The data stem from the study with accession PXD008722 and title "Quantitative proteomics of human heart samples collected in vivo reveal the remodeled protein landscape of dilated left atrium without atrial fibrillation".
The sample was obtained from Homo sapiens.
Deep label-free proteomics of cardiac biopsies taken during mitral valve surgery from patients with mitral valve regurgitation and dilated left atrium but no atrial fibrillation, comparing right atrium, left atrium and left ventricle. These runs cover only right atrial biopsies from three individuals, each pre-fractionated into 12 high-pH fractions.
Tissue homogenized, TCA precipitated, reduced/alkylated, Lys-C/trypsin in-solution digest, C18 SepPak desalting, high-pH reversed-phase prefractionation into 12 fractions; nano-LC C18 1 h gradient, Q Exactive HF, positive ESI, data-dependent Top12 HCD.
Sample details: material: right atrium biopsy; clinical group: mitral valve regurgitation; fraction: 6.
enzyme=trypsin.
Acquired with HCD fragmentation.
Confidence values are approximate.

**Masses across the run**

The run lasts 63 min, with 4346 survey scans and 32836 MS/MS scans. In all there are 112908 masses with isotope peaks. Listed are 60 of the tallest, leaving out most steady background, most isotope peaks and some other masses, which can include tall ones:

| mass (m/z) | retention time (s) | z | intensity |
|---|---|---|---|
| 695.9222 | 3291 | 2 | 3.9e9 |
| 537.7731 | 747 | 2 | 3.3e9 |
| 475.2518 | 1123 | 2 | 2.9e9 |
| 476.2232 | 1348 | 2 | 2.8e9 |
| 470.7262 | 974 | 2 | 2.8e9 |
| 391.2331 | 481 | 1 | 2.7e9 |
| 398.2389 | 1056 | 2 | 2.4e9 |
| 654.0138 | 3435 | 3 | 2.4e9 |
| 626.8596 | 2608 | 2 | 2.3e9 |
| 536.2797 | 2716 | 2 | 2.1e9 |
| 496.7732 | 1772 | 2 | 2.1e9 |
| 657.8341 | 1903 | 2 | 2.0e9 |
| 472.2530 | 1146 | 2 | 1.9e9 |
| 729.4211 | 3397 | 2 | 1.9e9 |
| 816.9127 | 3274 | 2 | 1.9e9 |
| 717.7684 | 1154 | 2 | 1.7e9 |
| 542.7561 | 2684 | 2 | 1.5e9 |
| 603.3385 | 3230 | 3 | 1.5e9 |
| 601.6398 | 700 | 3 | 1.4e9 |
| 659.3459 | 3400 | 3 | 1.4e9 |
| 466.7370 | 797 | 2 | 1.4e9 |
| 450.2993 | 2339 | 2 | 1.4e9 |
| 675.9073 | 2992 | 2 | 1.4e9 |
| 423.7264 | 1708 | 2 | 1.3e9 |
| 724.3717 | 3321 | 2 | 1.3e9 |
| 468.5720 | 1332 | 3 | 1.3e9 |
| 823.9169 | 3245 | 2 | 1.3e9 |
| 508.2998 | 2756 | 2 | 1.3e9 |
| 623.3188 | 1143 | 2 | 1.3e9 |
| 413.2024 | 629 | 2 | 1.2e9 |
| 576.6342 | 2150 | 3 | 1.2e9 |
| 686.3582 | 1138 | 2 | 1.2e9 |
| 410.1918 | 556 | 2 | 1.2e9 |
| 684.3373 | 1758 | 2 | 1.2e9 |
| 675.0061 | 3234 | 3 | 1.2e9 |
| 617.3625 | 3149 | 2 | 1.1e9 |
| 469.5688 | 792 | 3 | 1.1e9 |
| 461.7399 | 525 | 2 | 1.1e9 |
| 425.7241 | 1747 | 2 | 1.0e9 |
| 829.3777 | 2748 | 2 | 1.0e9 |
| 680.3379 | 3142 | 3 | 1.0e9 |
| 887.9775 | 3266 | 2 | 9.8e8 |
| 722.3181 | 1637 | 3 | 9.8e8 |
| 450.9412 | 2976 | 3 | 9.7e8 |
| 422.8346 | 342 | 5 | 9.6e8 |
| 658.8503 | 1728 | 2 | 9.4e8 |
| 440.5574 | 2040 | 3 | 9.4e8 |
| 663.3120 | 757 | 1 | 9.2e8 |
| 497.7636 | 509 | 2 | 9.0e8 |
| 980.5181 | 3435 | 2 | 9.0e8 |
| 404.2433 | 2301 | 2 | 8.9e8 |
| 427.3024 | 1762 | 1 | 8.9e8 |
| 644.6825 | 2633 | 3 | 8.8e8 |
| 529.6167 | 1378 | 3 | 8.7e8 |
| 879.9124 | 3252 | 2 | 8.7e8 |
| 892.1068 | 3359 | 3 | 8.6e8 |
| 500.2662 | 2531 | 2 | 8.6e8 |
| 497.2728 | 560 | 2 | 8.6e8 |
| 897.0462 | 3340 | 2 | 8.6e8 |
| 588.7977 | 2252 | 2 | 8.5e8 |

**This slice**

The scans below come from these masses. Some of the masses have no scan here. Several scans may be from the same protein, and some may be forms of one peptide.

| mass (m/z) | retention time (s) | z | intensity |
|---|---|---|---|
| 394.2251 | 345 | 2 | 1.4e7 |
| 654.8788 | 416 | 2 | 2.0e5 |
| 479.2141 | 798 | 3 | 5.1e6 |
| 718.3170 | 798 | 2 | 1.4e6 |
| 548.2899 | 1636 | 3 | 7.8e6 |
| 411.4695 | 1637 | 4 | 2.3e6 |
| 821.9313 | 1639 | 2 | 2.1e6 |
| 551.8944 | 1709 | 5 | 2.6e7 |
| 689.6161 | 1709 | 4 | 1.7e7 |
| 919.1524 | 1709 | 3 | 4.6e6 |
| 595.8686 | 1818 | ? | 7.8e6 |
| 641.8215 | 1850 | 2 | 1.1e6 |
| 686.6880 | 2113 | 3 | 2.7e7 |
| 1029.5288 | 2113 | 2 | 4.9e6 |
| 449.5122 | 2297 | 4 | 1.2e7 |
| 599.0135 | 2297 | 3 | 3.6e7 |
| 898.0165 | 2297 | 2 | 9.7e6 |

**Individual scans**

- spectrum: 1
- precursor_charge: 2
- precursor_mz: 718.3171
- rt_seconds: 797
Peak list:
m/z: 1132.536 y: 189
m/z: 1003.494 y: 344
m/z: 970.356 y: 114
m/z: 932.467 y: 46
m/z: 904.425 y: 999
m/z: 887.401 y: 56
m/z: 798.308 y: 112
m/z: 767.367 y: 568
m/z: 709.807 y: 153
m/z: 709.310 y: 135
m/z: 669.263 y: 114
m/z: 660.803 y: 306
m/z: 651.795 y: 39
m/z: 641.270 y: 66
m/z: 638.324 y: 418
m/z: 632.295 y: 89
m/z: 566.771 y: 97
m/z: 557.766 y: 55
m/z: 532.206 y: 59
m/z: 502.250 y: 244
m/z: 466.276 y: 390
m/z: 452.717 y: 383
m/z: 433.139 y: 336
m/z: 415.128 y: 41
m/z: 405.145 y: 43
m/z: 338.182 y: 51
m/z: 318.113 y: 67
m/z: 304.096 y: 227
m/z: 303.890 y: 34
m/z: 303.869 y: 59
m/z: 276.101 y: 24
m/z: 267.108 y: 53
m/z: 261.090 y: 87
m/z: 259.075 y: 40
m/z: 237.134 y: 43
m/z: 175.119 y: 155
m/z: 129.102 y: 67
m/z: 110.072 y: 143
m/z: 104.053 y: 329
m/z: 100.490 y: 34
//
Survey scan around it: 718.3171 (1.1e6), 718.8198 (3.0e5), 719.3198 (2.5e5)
Explained peaks: imm. M (104.053), imm. H (110.072), y1+ (175.119), int. VH (237.134), int. ME (261.090), int. HE (267.108), a3+ (276.101), b3+ (304.096), int. GME (318.113), y2+ (338.182), a4+ (405.145), b4-H2O+ (415.128), b4+ (433.139), y7++ (452.717), y3+ (466.276), y8++ (502.250), b5+ (532.206), y9-H2O++ (557.766), y9++ (566.771), y10++ (632.295), y5+ (638.324), a6+ (641.270), y11-H2O++ (651.795), y11++ (660.803), b6+ (669.263), precursor-H2O++ (709.310), precursor-NH3++ (709.807), y6+ (767.367), b7+ (798.308), y7-NH3+ (887.401), y7+ (904.425), b9+ (970.356), y8+ (1003.494), y9+ (1132.536)
Best candidate: DGMEVHEGDKYR (99%)

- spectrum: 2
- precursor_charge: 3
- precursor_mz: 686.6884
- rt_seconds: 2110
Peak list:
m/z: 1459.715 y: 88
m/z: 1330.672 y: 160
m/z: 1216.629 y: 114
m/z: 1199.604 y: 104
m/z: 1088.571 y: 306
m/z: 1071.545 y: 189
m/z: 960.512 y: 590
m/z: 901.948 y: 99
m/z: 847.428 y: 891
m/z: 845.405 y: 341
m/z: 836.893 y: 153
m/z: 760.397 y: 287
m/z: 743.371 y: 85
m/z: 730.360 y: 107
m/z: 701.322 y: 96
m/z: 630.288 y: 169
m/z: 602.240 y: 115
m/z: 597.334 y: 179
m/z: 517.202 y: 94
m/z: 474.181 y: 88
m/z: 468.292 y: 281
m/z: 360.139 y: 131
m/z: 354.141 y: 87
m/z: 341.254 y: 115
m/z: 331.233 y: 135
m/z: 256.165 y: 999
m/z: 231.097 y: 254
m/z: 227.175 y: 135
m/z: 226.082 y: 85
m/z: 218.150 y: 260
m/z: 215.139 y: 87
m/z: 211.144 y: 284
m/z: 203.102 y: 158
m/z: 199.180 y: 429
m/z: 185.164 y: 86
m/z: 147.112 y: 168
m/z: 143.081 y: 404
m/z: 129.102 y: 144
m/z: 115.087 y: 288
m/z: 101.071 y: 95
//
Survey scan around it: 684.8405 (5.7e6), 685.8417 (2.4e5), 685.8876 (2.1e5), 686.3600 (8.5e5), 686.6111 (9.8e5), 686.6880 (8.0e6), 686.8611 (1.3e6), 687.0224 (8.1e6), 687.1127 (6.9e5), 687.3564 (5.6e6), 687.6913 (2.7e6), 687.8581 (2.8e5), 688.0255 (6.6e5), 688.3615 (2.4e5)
Explained peaks: imm. Q (101.071), a2+ (115.087), y1-H2O+ (129.102), b2+ (143.081), y1+ (147.112), int. LI-CO (199.180), int. TE-CO (203.102), int. IT (215.139), y2+ (218.150), int. LI (227.175), int. TE (231.097), b3+ (256.165), y3+ (331.233), int. TEE (360.139), y4+ (468.292), int. TEEN (474.181), int. SYEH (517.202), y5+ (597.334), y12++ (730.360), y6-NH3+ (743.371), y6+ (760.397), y14-NH3++ (836.893), y14++ (845.405), y7+ (847.428), y15++ (901.948), y8+ (960.512), y9-NH3+ (1071.545), y9+ (1088.571), y10-NH3+ (1199.604), y10+ (1216.629), y11+ (1330.672), y12+ (1459.715)
Best candidate: AALITEENQQLSYEHIAK (99%)

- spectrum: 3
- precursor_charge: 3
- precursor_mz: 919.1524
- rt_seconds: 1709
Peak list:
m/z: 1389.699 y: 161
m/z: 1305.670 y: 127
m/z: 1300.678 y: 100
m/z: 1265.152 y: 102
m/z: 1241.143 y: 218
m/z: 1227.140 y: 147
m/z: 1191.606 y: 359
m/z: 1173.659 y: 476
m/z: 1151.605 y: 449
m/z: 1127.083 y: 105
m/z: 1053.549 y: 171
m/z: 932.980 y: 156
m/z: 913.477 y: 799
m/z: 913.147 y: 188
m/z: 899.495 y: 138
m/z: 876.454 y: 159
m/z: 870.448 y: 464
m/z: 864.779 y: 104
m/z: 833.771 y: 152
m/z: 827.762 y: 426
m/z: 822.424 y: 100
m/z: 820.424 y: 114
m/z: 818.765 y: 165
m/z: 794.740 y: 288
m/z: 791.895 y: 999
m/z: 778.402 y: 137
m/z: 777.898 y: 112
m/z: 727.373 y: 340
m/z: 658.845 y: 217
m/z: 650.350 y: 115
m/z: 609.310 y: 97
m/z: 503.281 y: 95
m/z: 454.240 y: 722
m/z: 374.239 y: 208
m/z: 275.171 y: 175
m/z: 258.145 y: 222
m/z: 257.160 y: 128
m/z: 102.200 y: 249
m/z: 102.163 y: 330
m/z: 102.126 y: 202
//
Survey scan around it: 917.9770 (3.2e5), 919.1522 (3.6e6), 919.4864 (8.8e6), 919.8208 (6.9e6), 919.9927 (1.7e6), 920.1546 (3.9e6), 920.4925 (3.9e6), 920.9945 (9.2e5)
Explained peaks: y2-H2O+ (257.160), y2-NH3+ (258.145), y2+ (275.171), y3+ (374.239), b4+ (454.240), y4+ (503.281), b10++ (609.310), y5+ (650.350), b11++ (658.845), b12++ (727.373), y6+ (778.402), b13++ (791.895), precursor-H2O+++ (913.147), precursor-NH3+++ (913.477), b16++ (932.980), b18++ (1053.549), b19++ (1127.083), y19++ (1151.605), y10+ (1173.659), b20++ (1191.606), b21++ (1241.143)
Best candidate: RAPEPRPEFHVHEPGKLQFEVQK (98%)

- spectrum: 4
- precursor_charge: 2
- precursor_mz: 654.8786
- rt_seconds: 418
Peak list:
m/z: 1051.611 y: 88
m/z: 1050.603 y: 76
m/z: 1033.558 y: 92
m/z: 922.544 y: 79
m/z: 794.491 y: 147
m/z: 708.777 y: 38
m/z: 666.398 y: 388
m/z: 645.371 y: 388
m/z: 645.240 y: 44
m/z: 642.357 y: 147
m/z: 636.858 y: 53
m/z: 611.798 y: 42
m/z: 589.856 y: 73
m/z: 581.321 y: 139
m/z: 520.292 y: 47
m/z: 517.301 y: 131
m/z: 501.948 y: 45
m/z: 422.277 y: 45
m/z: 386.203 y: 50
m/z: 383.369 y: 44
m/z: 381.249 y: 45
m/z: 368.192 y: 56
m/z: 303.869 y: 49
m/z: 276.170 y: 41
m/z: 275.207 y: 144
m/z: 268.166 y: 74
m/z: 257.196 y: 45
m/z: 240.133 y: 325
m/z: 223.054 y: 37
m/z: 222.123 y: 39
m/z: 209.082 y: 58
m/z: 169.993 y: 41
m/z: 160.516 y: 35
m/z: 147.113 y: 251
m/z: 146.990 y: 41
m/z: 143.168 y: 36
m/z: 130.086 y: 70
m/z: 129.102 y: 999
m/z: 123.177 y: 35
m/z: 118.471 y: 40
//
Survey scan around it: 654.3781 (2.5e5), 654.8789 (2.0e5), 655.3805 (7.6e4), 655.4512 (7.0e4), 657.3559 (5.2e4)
Explained peaks: y1-H2O+ (129.102), y1-NH3+ (130.086), y1+ (147.113), b2-H2O+ (240.133), y2-H2O+ (257.196), y2+ (275.207), int. FK (276.170), b3-H2O+ (368.192), b3+ (386.203), y3+ (422.277), y8-NH3++ (517.301), int. KPFF (520.292), b9++ (581.321), y9++ (589.856), b5+ (642.357), precursor-H2O++ (645.371), y5+ (666.398), y6+ (794.491), y7+ (922.544), b8+ (1033.558), y8+ (1050.603), y8+ iso1 (1051.611)
Best candidate: EKQQKPFFKK at M+1 (99%)

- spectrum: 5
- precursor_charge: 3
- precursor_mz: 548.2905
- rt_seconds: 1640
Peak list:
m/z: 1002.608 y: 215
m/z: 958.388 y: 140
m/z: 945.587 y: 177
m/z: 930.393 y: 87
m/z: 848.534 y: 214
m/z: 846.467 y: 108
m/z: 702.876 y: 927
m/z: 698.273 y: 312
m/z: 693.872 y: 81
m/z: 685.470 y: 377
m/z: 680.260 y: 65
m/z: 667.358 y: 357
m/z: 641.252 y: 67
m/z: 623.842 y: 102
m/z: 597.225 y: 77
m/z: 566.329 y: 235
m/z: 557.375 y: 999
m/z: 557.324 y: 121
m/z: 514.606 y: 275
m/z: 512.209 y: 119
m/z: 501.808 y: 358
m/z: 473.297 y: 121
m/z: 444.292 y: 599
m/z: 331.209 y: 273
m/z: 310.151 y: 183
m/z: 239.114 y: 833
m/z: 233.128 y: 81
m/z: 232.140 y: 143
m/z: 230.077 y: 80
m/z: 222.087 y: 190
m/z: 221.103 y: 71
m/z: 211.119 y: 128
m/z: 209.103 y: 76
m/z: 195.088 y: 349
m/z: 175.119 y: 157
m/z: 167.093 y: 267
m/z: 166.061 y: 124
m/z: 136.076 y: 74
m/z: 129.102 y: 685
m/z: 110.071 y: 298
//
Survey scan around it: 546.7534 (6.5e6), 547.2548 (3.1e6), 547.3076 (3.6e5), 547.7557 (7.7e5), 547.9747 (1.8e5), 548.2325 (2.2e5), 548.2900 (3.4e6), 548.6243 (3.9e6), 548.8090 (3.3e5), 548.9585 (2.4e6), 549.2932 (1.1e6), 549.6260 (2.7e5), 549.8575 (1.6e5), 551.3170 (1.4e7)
Explained peaks: imm. H (110.071), imm. Y (136.076), y1+ (175.119), int. HA (209.103), a2+ (211.119), b2-H2O+ (221.103), y2+ (232.140), b2+ (239.114), b3+ (310.151), y3+ (331.209), y4+ (444.292), y8++ (473.297), y9++ (501.808), b5+ (512.209), y14+++ (514.606), y10-H2O++ (557.324), y5+ (557.375), y10++ (566.329), y11++ (623.842), b6+ (641.252), y12++ (667.358), b7-H2O+ (680.260), y6+ (685.470), y13-H2O++ (693.872), b7+ (698.273), y13++ (702.876), y7+ (848.534), a9+ (930.393), y8+ (945.587), b9+ (958.388), y9+ (1002.608)
Best candidate: THASDEGPYKLIVGR (99%)

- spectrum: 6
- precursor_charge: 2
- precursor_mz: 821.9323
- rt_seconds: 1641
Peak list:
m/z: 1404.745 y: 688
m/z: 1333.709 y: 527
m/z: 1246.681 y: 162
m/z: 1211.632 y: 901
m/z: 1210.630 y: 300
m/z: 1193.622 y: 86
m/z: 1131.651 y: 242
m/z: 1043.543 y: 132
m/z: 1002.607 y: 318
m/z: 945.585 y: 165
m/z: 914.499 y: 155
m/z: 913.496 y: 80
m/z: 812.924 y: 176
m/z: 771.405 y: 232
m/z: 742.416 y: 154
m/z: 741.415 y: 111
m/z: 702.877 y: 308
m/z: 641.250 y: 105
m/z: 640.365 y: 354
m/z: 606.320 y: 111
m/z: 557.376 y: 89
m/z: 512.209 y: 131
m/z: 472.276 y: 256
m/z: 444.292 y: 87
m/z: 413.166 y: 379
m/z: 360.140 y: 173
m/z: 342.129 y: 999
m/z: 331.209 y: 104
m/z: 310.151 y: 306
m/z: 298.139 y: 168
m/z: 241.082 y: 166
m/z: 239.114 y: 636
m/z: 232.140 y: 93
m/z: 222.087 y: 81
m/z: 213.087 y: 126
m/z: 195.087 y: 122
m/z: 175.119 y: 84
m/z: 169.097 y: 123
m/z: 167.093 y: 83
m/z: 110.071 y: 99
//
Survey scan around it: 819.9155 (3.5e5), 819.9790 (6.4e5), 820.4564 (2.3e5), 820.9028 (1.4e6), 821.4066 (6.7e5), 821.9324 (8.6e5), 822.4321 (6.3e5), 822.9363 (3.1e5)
Same neutral mass as scan 5, in a different charge state and at about the same time. Recurring here: scan 5's y1+, y2+, y3+, y4+, y5+, y8+, y9+ and y13++.
Explained peaks: imm. H (110.071), y1+ (175.119), y2+ (232.140), b2+ (239.114), b3+ (310.151), y3+ (331.209), y4+ (444.292), b5+ (512.209), y5+ (557.376), b6+ (641.250), y13++ (702.877), y14++ (771.405), precursor-H2O++ (812.924), y8+ (945.585), y9+ (1002.607), y10+ (1131.651), y11+ (1246.681), y12+ (1333.709), y13+ (1404.745)
Best candidate: THASDEGPYKLIVGR (99%)

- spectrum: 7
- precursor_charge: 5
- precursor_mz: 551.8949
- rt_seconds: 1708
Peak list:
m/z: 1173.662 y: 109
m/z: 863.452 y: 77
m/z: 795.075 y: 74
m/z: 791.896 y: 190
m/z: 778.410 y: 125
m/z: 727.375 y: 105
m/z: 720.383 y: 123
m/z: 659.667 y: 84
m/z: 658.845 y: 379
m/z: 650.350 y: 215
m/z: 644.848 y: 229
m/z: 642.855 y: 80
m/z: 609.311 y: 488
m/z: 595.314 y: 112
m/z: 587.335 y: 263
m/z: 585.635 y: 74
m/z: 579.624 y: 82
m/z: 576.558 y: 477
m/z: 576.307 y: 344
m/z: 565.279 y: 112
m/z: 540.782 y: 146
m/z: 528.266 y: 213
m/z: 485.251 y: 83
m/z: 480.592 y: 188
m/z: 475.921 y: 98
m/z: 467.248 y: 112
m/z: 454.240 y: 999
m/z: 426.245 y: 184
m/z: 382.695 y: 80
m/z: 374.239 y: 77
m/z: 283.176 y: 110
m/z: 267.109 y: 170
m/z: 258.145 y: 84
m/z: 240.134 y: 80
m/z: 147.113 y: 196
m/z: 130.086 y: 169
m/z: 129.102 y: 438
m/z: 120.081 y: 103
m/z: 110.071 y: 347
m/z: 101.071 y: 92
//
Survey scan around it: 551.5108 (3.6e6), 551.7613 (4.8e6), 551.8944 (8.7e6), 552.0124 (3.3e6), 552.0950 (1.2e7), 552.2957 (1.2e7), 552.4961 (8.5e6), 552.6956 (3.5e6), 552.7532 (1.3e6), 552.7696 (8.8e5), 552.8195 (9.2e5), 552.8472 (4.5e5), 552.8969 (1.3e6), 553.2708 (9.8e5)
The same neutral mass as scan 3, in a different charge state and at about the same time. Recurring here: scan 3's b10++, b11++, b12++, b13++, y3+, y5+, y6+ and y10+.
Explained peaks: imm. Q (101.071), imm. H (110.071), imm. F (120.081), y1-H2O+ (129.102), y1-NH3+ (130.086), y1+ (147.113), y2-NH3+ (258.145), int. HE (267.109), int. PGK (283.176), y3+ (374.239), a4+ (426.245), b4+ (454.240), b8++ (467.248), y12+++ (480.592), b12+++ (485.251), b13+++ (528.266), b9++ (540.782), b15+++ (579.624), y10++ (587.335), b10++ (609.311), y11-H2O++ (642.855), y5+ (650.350), b11++ (658.845), y12++ (720.383), b12++ (727.375), y6+ (778.410), b13++ (791.896), y10+ (1173.662)
Best candidate: RAPEPRPEFHVHEPGKLQFEVQK (99%)

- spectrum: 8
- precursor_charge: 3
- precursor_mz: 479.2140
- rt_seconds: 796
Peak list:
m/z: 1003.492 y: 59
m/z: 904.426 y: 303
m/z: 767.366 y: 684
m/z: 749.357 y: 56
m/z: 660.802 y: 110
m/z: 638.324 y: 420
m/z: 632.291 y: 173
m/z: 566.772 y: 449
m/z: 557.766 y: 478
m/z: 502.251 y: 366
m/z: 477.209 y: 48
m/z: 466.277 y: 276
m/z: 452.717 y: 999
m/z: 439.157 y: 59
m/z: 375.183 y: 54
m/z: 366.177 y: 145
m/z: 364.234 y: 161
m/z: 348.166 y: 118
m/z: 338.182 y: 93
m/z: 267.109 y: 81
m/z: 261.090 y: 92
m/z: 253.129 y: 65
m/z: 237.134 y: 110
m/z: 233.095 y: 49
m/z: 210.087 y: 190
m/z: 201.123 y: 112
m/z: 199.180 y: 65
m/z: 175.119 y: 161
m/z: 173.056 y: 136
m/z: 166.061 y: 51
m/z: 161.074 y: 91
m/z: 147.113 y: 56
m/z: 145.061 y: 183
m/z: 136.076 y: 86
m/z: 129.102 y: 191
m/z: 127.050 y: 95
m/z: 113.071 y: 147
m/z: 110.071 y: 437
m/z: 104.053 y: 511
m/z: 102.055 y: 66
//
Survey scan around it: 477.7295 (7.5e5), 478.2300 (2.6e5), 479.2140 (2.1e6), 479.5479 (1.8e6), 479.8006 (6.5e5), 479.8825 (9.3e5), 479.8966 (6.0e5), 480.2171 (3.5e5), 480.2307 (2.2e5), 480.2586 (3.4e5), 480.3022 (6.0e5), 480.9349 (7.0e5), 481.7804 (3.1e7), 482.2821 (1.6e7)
The same neutral mass as scan 1, in a different charge state and at about the same time. Recurring here: that scan's y6+, y7+, y7++, y8+, y8++, y9++, y10++ and y11++.
Explained peaks: imm. E (102.055), imm. M (104.053), imm. H (110.071), imm. Y (136.076), a2+ (145.061), b2+ (173.056), y1+ (175.119), int. ME-CO (233.095), int. VH (237.134), int. ME (261.090), int. HE (267.109), y2+ (338.182), int. EVH-H2O (348.166), int. EVH (366.177), y6-H2O++ (375.183), int. HEGD (439.157), y7++ (452.717), y3+ (466.277), y8++ (502.251), y9-H2O++ (557.766), y9++ (566.772), y10++ (632.291), y5+ (638.324), y11++ (660.802), y6-H2O+ (749.357), y6+ (767.366), y7+ (904.426), y8+ (1003.492)
Best candidate: DGMEVHEGDKYR (99%)

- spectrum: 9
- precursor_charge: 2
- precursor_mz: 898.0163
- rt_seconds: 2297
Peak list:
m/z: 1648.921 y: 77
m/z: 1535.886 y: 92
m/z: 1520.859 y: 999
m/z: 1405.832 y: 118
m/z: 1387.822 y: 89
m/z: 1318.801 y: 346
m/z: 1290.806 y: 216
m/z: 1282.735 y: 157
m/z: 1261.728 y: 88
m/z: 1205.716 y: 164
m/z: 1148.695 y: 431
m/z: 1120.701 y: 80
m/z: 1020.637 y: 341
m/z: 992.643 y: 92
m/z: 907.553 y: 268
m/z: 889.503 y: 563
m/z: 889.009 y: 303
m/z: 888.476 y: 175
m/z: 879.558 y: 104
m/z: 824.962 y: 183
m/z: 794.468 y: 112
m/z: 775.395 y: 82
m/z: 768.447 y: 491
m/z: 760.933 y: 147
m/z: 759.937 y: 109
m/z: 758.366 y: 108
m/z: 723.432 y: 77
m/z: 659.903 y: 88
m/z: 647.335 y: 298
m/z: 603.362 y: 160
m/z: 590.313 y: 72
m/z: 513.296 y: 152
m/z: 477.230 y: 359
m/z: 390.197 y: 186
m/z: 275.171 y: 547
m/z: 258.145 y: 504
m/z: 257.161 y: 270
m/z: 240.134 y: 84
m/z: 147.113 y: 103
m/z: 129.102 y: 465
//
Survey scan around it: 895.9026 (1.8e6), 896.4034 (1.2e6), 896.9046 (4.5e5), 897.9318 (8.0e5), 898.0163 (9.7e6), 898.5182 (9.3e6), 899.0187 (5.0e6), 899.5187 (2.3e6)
Explained peaks: y1-H2O+ (129.102), y1+ (147.113), y2-H2O+ (257.161), y2-NH3+ (258.145), y2+ (275.171), y3+ (390.197), y4+ (477.230), b4+ (513.296), y5+ (590.313), b11++ (603.362), y6+ (647.335), b12++ (659.903), b6+ (723.432), y7-NH3+ (758.366), y14-NH3++ (759.937), b14++ (760.933), y14++ (768.447), y7+ (775.395), b7+ (794.468), b15++ (824.962), a8+ (879.558), y8+ (888.476), precursor-H2O++ (889.009), precursor-NH3++ (889.503), b8+ (907.553), a9+ (992.643), b9+ (1020.637), a10+ (1120.701), b10+ (1148.695), b11+ (1205.716), y12+ (1282.735), a12+ (1290.806), b12+ (1318.801), b13-H2O+ (1387.822), b13+ (1405.832), b14+ (1520.859), y14+ (1535.886), b15+ (1648.921)
Best candidate: MKPRPIAILQGLSDQK (99%)

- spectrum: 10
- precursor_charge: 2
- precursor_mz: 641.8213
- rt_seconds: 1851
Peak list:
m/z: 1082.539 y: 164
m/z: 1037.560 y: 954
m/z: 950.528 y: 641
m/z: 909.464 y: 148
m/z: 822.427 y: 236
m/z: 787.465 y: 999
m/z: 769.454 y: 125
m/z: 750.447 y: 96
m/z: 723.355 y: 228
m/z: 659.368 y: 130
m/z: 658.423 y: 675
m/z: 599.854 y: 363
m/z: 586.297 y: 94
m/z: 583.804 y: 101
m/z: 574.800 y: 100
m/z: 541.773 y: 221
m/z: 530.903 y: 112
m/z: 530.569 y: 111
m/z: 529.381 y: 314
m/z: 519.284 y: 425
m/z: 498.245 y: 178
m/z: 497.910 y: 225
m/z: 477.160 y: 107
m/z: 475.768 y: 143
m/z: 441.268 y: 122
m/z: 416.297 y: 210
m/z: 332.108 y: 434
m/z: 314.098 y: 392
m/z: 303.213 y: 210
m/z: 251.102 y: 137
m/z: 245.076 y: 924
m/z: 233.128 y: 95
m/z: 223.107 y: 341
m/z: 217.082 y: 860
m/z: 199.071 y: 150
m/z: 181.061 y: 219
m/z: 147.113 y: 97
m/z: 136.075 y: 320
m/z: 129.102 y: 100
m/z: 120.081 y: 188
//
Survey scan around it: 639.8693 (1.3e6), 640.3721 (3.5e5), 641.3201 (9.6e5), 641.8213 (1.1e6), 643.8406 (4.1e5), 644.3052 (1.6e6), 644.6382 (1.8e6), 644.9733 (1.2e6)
Explained peaks: y1-H2O+ (129.102), imm. Y (136.075), y1+ (147.113), a2+ (217.082), int. SY-CO (223.107), b2+ (245.076), int. SY (251.102), y2+ (303.213), b3-H2O+ (314.098), b3+ (332.108), y3+ (416.297), y7++ (475.768), b4-H2O+ (477.160), y8++ (519.284), y4+ (529.381), y9-H2O++ (574.800), y9++ (583.804), y5+ (658.423), y6-H2O+ (769.454), y6+ (787.465), y7+ (950.528), y8+ (1037.560)
Best candidate: DESYEELLRK at M+1 (99%)

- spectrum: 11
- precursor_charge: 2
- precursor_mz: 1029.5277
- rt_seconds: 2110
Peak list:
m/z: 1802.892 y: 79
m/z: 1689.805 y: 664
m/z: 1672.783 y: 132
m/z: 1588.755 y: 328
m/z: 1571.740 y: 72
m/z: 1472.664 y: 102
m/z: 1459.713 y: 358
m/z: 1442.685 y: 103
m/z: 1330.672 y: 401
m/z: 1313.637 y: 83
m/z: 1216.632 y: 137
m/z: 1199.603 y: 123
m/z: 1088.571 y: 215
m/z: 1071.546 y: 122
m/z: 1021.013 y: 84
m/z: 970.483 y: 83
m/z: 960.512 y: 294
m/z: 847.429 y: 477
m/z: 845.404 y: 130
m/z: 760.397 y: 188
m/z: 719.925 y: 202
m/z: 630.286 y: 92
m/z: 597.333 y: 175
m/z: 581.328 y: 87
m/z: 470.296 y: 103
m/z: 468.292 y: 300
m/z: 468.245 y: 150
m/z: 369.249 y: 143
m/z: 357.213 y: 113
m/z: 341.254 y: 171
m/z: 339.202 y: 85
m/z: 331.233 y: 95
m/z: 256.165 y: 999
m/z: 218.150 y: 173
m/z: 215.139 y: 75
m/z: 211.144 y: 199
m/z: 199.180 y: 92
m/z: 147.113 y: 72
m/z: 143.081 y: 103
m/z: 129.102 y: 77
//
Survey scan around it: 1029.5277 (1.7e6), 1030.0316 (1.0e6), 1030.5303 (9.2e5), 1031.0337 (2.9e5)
Same neutral mass as scan 2, in a different charge state and at about the same time. Shared peaks include that scan's y6+, y7+, y8+, y9+, y10+, y11+, y12+ and y14++.
Explained peaks: y1-H2O+ (129.102), b2+ (143.081), y1+ (147.113), int. IT (215.139), y2+ (218.150), b3+ (256.165), y3+ (331.233), a4+ (341.254), b4+ (369.249), y4+ (468.292), b5+ (470.296), b6-H2O+ (581.328), y5+ (597.333), y6+ (760.397), y14++ (845.404), y7+ (847.429), y8+ (960.512), b9+ (970.483), precursor-NH3++ (1021.013), y9-NH3+ (1071.546), y9+ (1088.571), y10-NH3+ (1199.603), y10+ (1216.632), y11-NH3+ (1313.637), y11+ (1330.672), y12-NH3+ (1442.685), y12+ (1459.713), y13-NH3+ (1571.740), y13+ (1588.755), y14-NH3+ (1672.783), y14+ (1689.805), y15+ (1802.892)
Best candidate: AALITEENQQLSYEHIAK (99%)

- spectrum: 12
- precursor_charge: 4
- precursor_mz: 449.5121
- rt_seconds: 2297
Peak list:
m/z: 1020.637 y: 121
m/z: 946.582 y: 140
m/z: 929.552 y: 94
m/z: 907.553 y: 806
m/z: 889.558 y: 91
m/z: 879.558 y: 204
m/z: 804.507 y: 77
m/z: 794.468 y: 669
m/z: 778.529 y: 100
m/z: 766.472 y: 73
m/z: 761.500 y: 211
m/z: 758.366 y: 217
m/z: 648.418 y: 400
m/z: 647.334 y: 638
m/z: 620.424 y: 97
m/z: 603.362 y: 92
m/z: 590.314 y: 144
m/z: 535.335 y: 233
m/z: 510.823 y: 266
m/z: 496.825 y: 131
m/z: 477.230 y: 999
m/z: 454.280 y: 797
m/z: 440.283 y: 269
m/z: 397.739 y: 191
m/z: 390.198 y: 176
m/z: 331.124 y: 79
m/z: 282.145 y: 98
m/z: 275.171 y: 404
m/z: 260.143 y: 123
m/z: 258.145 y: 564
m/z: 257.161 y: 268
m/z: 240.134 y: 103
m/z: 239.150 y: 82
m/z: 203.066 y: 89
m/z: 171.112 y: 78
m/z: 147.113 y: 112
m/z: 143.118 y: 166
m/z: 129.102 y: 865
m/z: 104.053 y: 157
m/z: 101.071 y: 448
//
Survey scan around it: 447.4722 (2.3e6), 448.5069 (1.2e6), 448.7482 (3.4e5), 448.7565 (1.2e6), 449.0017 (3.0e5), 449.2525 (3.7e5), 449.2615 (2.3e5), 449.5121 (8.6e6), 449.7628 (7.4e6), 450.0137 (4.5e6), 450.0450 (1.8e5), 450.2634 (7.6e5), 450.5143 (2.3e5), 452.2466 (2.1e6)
The same neutral mass as scan 9, in a different charge state and at about the same time. Shared peaks include scan 9's b9+, b11++, y1+, y2+, y3+, y4+, y5+ and y6+.
Explained peaks: imm. Q (101.071), imm. M (104.053), y1-H2O+ (129.102), int. GL-CO (143.118), y1+ (147.113), int. GL (171.112), int. SD (203.066), y2-H2O+ (257.161), y2-NH3+ (258.145), b2+ (260.143), y2+ (275.171), int. SDQ (331.124), y3+ (390.198), b7++ (397.739), b8++ (454.280), y4+ (477.230), b9++ (510.823), int. PRPIA (535.335), y5+ (590.314), b11++ (603.362), y6+ (647.334), int. PRPIAI (648.418), y7-NH3+ (758.366), a7+ (766.472), b7+ (794.468), a8+ (879.558), b8+ (907.553), b9+ (1020.637)
Best candidate: MKPRPIAILQGLSDQK (99%)

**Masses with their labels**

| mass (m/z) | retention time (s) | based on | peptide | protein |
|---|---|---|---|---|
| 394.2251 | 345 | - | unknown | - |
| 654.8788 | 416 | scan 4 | EKQQKPFFKK at M+1 | TTN |
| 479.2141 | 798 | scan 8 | DGMEVHEGDKYR | TTN |
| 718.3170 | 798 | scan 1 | DGMEVHEGDKYR | TTN |
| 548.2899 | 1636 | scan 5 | THASDEGPYKLIVGR | TTN |
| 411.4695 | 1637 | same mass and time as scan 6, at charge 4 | THASDEGPYKLIVGR | TTN |
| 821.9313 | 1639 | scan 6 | THASDEGPYKLIVGR | TTN |
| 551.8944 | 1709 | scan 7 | RAPEPRPEFHVHEPGKLQFEVQK | TTN |
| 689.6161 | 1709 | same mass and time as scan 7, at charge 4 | RAPEPRPEFHVHEPGKLQFEVQK | TTN |
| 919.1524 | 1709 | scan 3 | RAPEPRPEFHVHEPGKLQFEVQK | TTN |
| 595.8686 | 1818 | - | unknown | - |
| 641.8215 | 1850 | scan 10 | DESYEELLRK at M+1 | TTN |
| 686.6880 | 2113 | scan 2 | AALITEENQQLSYEHIAK | TTN |
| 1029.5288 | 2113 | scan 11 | AALITEENQQLSYEHIAK | TTN |
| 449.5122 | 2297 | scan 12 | MKPRPIAILQGLSDQK | TTN |
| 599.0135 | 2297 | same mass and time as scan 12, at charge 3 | MKPRPIAILQGLSDQK | TTN |
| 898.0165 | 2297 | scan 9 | MKPRPIAILQGLSDQK | TTN |

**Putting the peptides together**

- Scans 1, 2, 3, 4, 5, 6, 7, 8, 9, 10, 11 and 12: 7 peptides of Titin (TTN, Q8WZ42). These scans cover residues 1698-1707, 1941-1963, 2024-2033, 2210-2221, 2351-2366, 2507-2521 and 3765-3782 of its 34350 residues.